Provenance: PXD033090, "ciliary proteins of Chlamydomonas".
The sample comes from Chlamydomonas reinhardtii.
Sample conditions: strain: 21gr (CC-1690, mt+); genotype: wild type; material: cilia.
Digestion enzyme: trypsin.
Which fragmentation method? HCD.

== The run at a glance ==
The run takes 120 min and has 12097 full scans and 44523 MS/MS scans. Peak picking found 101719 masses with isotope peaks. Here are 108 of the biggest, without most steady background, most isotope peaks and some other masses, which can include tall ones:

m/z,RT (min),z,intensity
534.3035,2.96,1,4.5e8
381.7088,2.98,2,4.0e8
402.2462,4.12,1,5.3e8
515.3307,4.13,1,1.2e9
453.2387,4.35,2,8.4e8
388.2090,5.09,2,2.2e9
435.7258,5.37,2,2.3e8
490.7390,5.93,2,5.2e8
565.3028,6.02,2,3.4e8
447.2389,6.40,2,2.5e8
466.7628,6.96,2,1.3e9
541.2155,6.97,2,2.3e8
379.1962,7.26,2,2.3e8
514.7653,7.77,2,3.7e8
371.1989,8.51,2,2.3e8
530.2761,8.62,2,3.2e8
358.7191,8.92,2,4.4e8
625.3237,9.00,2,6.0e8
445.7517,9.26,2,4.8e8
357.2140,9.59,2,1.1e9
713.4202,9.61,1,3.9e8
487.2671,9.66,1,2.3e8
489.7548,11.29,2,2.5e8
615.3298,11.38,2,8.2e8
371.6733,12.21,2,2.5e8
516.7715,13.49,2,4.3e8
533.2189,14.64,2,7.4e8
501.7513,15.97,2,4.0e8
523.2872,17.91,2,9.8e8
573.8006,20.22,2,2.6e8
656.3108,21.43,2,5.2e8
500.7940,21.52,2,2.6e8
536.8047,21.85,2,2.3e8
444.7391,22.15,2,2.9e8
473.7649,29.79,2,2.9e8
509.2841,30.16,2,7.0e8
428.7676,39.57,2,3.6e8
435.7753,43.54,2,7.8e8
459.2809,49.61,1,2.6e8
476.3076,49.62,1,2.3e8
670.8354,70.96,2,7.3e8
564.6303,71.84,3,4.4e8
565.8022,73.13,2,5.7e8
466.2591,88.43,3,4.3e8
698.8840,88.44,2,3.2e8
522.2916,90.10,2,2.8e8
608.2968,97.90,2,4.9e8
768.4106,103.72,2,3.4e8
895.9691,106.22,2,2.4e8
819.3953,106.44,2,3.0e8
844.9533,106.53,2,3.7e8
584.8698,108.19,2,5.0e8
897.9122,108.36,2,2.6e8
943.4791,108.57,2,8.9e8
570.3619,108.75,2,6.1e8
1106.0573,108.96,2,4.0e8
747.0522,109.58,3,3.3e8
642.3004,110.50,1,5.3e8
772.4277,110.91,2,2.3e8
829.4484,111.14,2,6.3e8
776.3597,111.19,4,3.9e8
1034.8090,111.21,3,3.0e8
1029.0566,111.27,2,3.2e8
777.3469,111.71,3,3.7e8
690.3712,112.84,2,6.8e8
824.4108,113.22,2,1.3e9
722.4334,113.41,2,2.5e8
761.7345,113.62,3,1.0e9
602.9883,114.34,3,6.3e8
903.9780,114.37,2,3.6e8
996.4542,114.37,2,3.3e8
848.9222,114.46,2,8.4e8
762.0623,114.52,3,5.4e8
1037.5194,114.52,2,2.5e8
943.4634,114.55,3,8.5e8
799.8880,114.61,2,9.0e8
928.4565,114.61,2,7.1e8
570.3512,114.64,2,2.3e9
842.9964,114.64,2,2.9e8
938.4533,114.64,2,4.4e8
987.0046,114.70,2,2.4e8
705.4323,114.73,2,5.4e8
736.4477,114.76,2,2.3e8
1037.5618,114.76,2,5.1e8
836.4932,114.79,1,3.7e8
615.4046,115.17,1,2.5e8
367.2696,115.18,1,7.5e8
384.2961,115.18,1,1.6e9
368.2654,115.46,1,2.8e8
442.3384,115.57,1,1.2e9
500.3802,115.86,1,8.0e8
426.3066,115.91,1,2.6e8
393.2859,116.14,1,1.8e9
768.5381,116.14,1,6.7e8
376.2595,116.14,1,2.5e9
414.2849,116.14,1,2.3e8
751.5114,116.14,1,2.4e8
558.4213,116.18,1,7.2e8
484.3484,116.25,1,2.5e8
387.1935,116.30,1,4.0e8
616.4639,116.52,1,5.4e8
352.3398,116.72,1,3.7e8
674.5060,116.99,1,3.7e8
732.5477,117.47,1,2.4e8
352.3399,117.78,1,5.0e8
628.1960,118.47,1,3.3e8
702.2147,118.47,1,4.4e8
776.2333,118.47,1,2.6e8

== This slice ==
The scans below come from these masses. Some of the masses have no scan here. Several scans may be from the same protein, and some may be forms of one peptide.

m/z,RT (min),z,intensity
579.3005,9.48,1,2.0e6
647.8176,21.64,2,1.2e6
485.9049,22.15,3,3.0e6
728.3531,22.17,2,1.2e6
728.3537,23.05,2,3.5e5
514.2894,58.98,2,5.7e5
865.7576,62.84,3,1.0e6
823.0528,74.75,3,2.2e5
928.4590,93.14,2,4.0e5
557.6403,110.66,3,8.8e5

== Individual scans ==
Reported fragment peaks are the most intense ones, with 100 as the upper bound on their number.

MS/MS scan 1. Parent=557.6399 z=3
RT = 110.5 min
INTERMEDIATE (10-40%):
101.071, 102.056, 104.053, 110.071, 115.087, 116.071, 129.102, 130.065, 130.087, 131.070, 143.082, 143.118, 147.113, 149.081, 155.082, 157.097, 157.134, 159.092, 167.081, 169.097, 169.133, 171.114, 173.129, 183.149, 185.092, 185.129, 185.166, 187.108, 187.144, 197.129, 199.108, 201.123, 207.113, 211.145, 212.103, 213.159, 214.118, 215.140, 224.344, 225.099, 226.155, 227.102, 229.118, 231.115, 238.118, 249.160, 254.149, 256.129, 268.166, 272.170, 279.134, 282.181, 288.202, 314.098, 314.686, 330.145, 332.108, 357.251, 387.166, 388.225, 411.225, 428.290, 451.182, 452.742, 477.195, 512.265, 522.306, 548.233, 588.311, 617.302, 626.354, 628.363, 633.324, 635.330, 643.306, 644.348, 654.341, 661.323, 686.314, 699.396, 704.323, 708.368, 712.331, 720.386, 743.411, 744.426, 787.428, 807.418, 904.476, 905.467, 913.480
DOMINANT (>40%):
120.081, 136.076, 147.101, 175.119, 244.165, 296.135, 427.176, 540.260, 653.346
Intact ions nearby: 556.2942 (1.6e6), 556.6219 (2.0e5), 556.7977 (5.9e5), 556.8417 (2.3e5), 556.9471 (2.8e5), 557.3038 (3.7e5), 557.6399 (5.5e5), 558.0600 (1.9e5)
Fragment ions: 147.113 (y1), 244.165 (y2), 357.251 (y3), 428.290 (y4), 720.386 (y6), 807.418 (y7), 904.476 (y8), 452.742 (y8 2+), 225.099 (b2), 296.135 (b3), 427.176 (b4), 540.260 (b5), 653.346 (b6), 129.102 (y1-H2O), 130.087 (y1-NH3), 226.155 (y2-H2O), 635.330 (b6-H2O), 512.265 (a5), 282.181 (int ALP), 411.225 (int EALP), 451.182 (int SYEA), 477.195 (int PSYE), 548.233 (int PSYEA), 661.323 (int PSYEAL), 102.056 (imm. E), 104.053 (imm. M), 110.071 (imm. H), 136.076 (imm. Y)
Peptide: SHAMIIIPSYEALPK selected as M+1
Assignment confidence: almost certain
Next best: none
From: NSG7 protein (NSG7, Q65Z19)

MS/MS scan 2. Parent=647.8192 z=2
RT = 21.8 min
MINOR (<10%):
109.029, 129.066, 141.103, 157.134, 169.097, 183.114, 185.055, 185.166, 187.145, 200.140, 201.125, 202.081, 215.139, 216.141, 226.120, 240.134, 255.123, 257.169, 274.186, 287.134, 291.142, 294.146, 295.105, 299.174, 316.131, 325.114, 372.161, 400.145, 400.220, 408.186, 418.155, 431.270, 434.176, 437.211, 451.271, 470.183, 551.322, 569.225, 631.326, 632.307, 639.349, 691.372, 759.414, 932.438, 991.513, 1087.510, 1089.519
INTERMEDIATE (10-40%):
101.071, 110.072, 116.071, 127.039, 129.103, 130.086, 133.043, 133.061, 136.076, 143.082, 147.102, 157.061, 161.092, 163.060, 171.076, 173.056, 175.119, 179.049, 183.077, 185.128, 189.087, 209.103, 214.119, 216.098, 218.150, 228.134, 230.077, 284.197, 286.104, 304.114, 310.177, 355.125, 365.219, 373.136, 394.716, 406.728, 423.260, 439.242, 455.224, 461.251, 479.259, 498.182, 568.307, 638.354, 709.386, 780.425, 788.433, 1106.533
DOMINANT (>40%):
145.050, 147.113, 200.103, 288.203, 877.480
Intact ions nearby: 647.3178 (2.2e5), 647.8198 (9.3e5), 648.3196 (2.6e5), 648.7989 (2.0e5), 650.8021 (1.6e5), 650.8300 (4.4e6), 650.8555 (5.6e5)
Fragment ions: 147.113 (y1), 310.177 (y2), 423.260 (y3), 551.322 (y4), 638.354 (y5), 709.386 (y6), 780.425 (y7), 877.480 (y8), 439.242 (y8 2+), 991.513 (y9), 1106.533 (y10), 189.087 (b2), 304.114 (b3), 418.155 (b4), 129.103 (y1-H2O), 130.086 (y1-NH3), 691.372 (y6-H2O), 1089.519 (y10-NH3), 171.076 (b2-H2O), 286.104 (b3-H2O), 400.145 (b4-H2O), 498.182 (b5-NH3), 569.225 (b6-NH3), 161.092 (a2), 240.134 (int PAA), 287.134 (int ASQ), 400.220 (int ASQI), 455.224 (int PAASQ), 568.307 (int PAASQI), 101.071 (imm. Q), 136.076 (imm. Y)
Peptide: STDNPAASQIYK
Assignment confidence: almost certain
Next best: none
From: NSG7 protein (NSG7, Q65Z19)

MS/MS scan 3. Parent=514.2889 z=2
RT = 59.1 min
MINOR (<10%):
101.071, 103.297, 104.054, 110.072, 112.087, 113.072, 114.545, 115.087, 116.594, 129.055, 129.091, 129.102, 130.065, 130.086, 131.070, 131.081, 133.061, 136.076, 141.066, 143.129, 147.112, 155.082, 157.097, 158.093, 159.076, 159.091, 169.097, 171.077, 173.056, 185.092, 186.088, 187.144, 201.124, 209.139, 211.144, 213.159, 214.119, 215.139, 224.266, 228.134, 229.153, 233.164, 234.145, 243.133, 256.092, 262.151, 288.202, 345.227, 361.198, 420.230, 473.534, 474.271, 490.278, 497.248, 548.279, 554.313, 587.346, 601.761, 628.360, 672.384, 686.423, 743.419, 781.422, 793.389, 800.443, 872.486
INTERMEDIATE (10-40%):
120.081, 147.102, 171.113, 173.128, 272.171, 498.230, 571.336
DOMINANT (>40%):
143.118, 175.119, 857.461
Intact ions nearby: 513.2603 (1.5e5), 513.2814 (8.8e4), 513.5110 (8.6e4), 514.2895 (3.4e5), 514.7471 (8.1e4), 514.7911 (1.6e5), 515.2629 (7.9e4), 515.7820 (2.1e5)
Fragment ions: 175.119 (y1), 361.198 (y2), 571.336 (y4), 672.384 (y5), 743.419 (y6), 800.443 (y7), 857.461 (y8), 171.113 (b2), 228.134 (b3), 158.093 (y1-NH3), 554.313 (y4-NH3), 420.230 (y8-H2O 2+), 143.118 (a2), 129.102 (int VG-CO), 157.097 (int VG), 186.088 (int GGA), 211.144 (int PL), 214.119 (int VGG), 112.087 (imm. R-NH3), 159.091 (imm. W)
Peptide: AVGGATPLWR
Assignment confidence: almost certain
Next best: none
From: NSG7 protein (NSG7, Q65Z19)

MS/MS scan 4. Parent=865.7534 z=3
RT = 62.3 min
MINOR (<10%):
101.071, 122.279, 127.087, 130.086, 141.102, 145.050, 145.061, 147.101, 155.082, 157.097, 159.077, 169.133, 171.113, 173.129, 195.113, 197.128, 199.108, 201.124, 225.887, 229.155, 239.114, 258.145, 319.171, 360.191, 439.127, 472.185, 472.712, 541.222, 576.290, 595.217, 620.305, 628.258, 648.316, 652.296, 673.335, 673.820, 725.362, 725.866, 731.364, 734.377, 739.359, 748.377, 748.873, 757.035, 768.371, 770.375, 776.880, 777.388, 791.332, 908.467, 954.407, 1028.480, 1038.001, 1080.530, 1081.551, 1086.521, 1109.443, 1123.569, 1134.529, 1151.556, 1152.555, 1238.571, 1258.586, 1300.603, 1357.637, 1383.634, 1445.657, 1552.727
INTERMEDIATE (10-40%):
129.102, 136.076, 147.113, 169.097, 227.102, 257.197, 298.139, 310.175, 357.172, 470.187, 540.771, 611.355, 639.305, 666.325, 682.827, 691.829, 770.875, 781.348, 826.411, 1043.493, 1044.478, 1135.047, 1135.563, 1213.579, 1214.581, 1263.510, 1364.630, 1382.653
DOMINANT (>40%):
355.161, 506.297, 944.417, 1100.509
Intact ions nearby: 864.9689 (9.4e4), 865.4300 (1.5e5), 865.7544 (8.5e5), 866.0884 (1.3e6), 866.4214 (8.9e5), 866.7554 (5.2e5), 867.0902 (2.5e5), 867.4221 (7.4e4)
Fragment ions: 147.113 (y1), 310.175 (y2), 506.297 (y4), 666.325 (y5), 781.348 (y6), 944.417 (y7), 472.712 (y7 2+), 1043.493 (y8), 1100.509 (y9), 1213.579 (y10), 1300.603 (y11), 1357.637 (y12), 257.197 (b2), 129.102 (b2 2+), 611.355 (b5), 908.467 (b8), 1080.530 (b10), 540.771 (b10 2+), 1151.556 (b11), 576.290 (b11 2+), 648.316 (b13 2+), 1382.653 (b14), 691.829 (b14 2+), 748.377 (b15 2+), 776.880 (b16 2+), 826.411 (b17 2+), 130.086 (y1-NH3), 1134.529 (b11-NH3), 639.305 (b13-H2O 2+), 1364.630 (b14-H2O), 682.827 (b14-H2O 2+), 739.359 (b15-H2O 2+), 768.371 (b16-NH3 2+), 1123.569 (a11), 141.102 (int PA-CO), 145.061 (int SG), 157.097 (int GV), 159.077 (int AS), 169.097 (int PA), 169.133 (int PV-CO), 171.113 (int IG), 173.129 (int SI-CO), 197.128 (int PV), 199.108 (int PE-CO), 201.124 (int SI), 227.102 (int PE), 258.145 (int GSI), 298.139 (int PAE), 355.161 (int PEQ), 360.191 (int PVY), 439.127 (int YDC[Carbamidomethyl]), 470.187 (int PAEGD), 472.185 (int DC[Carbamidomethyl]PV), 541.222 (int PAEGDA), 652.296 (int PEQPAE), 101.071 (imm. Q), 136.076 (imm. Y), 748.873 (b15 2+ isotope), 777.388 (b16 2+ isotope), 1152.555 (b11 isotope), 1214.581 (y10 isotope)
Peptide: KKPEQPAEGDASGSIGVYDC[Carbamidomethyl]PVYK
Assignment confidence: almost certain
Next best: none
From: Uncharacterized protein (CHLRE_09g392282v5, A0A2K3DE97)

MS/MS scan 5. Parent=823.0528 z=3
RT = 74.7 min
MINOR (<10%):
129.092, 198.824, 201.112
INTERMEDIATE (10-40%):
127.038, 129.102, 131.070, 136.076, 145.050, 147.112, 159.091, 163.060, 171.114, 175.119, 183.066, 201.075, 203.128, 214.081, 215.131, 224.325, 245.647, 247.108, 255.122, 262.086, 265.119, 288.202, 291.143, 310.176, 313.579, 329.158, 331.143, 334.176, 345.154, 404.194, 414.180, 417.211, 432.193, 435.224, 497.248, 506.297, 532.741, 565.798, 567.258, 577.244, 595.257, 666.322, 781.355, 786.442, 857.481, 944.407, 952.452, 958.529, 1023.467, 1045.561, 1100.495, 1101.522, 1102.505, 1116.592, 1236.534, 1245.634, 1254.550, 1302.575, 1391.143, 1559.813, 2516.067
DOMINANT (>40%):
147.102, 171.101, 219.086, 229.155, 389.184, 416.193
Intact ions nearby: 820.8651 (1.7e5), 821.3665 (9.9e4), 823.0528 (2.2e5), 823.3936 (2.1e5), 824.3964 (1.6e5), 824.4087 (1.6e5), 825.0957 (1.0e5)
Relative to scan 4, this peptide measures about 128.10 Da lighter. Recurring here: scan 4's y1, y2, y4, y5, y6, y7 and y9. Moved by the same mass: that scan's b11 to 1023.467 (b10 here), b14 to 1254.550 (b13 here).
Fragment ions: 147.112 (y1), 310.176 (y2), 506.297 (y4), 666.322 (y5), 781.355 (y6), 944.407 (y7), 1100.495 (y9), 952.452 (b9), 1023.467 (b10), 1254.550 (b13), 129.102 (y1-H2O), 1236.534 (b13-H2O), 136.076 (imm. Y)
Peptide: KPEQPAEGDASGSIGVYDC[Carbamidomethyl]PVYK
Assignment confidence: highly likely
Next best: none
From: Uncharacterized protein (CHLRE_09g392282v5, A0A2K3DE97)

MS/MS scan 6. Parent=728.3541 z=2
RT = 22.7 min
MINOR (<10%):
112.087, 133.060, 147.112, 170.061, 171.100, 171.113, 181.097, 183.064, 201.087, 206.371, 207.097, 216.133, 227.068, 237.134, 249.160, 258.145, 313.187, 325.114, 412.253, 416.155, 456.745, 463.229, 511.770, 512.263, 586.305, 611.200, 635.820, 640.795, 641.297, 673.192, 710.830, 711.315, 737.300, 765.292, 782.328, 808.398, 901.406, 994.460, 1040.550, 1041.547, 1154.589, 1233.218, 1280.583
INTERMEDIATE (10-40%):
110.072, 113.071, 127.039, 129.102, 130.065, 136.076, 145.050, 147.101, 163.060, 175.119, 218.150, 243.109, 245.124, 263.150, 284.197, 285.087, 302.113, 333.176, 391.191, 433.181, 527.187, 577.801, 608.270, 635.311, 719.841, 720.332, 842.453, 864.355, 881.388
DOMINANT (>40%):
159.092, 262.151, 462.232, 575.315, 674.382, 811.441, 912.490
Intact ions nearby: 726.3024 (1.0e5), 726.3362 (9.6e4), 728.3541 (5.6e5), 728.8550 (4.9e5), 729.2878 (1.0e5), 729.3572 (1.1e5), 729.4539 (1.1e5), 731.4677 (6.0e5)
Fragment ions: 175.119 (y1), 262.151 (y2), 391.191 (y3), 462.232 (y4), 575.315 (y5), 674.382 (y6), 811.441 (y7), 912.490 (y8), 456.745 (y8 2+), 1040.550 (y9), 1154.589 (y10), 577.801 (y10 2+), 635.311 (y11 2+), 302.113 (b2), 416.155 (b3), 782.328 (b6), 881.388 (b7), 994.460 (b8), 641.297 (b11 2+), 245.124 (y2-NH3), 511.770 (y9-H2O 2+), 512.263 (y9-NH3 2+), 527.187 (b4-NH3), 765.292 (b6-NH3), 864.355 (b7-NH3), 719.841 (precursor-NH3 2+), 201.087 (int AE), 237.134 (int HV), 243.109 (int NQ), 284.197 (int VIA), 110.072 (imm. H), 112.087 (imm. R-NH3), 159.092 (imm. W), 1041.547 (y9 isotope)
Peptide: WDNQTHVIAESR
Assignment confidence: almost certain
Next best: none
From: Uncharacterized protein (CHLRE_09g392282v5, A0A2K3DE97)

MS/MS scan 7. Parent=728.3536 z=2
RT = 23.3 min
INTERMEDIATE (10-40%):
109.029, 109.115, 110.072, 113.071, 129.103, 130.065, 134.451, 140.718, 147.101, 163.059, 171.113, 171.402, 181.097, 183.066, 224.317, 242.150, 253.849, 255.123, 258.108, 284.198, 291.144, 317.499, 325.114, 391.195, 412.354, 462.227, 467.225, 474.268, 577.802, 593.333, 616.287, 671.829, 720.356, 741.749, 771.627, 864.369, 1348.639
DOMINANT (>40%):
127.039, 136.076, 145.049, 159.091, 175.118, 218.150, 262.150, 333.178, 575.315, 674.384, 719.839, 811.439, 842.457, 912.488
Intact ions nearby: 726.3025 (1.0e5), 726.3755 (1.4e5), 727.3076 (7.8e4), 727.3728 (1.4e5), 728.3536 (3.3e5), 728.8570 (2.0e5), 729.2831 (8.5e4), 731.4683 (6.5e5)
Same precursor as scan 6. Recurring here: that scan's y2, y3, y4, y5, y6, y7, y8 and y10 2+.
Fragment ions: 175.118 (y1), 262.150 (y2), 391.195 (y3), 462.227 (y4), 575.315 (y5), 674.384 (y6), 811.439 (y7), 912.488 (y8), 577.802 (y10 2+), 864.369 (b7-NH3), 719.839 (precursor-NH3 2+), 284.198 (int VIA), 110.072 (imm. H), 159.091 (imm. W)
Peptide: WDNQTHVIAESR
Assignment confidence: almost certain
Next best: none
From: Uncharacterized protein (CHLRE_09g392282v5, A0A2K3DE97)

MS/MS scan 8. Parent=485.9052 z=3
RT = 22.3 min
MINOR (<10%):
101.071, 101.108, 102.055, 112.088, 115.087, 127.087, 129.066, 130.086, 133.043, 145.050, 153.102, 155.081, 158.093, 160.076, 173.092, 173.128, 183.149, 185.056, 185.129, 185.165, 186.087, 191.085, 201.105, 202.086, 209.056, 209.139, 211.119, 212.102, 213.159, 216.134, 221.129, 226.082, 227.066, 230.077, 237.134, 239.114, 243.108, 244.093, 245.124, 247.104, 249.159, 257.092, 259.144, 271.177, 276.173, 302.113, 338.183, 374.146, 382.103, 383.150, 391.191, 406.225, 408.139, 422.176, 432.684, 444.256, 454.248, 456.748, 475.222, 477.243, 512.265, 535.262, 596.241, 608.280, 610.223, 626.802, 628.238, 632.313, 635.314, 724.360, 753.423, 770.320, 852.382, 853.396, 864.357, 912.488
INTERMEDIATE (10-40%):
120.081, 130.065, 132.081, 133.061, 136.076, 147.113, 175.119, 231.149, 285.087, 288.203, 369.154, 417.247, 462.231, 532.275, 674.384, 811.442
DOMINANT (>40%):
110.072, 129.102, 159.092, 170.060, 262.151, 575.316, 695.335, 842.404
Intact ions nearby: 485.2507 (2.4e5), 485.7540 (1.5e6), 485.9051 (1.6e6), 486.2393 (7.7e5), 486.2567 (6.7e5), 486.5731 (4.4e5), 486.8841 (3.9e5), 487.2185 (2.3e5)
Same neutral mass as scan 6, in a different charge state and at about the same time. The peaks in common include scan 6's y3, y4, y5, y6, y7, y8, y8 2+ and y11 2+.
Fragment ions: 175.119 (y1), 262.151 (y2), 391.191 (y3), 462.231 (y4), 575.316 (y5), 674.384 (y6), 811.442 (y7), 406.225 (y7 2+), 912.488 (y8), 456.748 (y8 2+), 635.314 (y11 2+), 302.113 (b2), 158.093 (y1-NH3), 245.124 (y2-NH3), 512.265 (y9-NH3 2+), 626.802 (y11-NH3 2+), 628.238 (b5-NH3), 383.150 (b6-NH3 2+), 864.357 (b7-NH3), 432.684 (b7-NH3 2+), 338.183 (int THV), 101.071 (imm. Q), 102.055 (imm. E), 110.072 (imm. H), 112.088 (imm. R-NH3), 159.092 (imm. W)
Peptide: WDNQTHVIAESR
Assignment confidence: almost certain
Next best: none
From: Uncharacterized protein (CHLRE_09g392282v5, A0A2K3DE97)

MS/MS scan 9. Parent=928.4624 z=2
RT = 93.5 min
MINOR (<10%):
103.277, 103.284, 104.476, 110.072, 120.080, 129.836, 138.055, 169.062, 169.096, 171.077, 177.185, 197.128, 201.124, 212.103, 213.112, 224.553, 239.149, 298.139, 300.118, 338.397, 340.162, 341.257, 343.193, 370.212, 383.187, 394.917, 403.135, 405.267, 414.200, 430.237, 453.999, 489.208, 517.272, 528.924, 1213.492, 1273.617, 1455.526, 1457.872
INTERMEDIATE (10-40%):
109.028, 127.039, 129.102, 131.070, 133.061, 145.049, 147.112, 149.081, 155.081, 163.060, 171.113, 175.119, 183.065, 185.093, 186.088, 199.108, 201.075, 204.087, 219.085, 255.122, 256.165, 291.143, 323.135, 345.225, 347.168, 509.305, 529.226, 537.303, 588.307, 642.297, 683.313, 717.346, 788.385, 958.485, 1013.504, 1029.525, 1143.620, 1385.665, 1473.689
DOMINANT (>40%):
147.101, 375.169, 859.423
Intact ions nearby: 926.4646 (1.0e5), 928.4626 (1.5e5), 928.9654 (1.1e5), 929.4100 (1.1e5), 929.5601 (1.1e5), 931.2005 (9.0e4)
Fragment ions: 175.119 (y1), 345.225 (y3), 517.272 (y5), 588.307 (y6), 717.346 (y7), 788.385 (y8), 859.423 (y9), 958.485 (y10), 1029.525 (y11), 186.088 (b2), 169.062 (b2-NH3)
Peptide: ANPTSQDLAVAAEAGDVAR
Assignment confidence: almost certain
Next best: none
From: NSG7 protein (NSG7, Q65Z19)

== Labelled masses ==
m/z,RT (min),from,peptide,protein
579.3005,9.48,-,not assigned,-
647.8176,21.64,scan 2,STDNPAASQIYK,NSG7
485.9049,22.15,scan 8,WDNQTHVIAESR,Uncharacterized protein (A0A2K3DE97)
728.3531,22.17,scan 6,WDNQTHVIAESR,Uncharacterized protein (A0A2K3DE97)
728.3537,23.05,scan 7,WDNQTHVIAESR,Uncharacterized protein (A0A2K3DE97)
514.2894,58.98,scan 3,AVGGATPLWR,NSG7
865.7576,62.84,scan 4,KKPEQPAEGDASGSIGVYDC[Carbamidomethyl]PVYK,Uncharacterized protein (A0A2K3DE97)
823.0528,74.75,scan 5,KPEQPAEGDASGSIGVYDC[Carbamidomethyl]PVYK,Uncharacterized protein (A0A2K3DE97)
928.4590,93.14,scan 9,ANPTSQDLAVAAEAGDVAR,NSG7
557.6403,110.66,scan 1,SHAMIIIPSYEALPK selected as M+1,NSG7

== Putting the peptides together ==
- Scans 1, 2, 3 and 9: 4 peptides of NSG7 protein (NSG7, Q65Z19). These scans cover residues 284-298, 384-395, 541-559 and 605-614 of its 770 residues.
- Scans 4, 5, 6, 7 and 8: 3 peptides of Uncharacterized protein (CHLRE_09g392282v5, A0A2K3DE97). These scans cover residues 4066-4077 and 4097-4120 of its 4165 residues.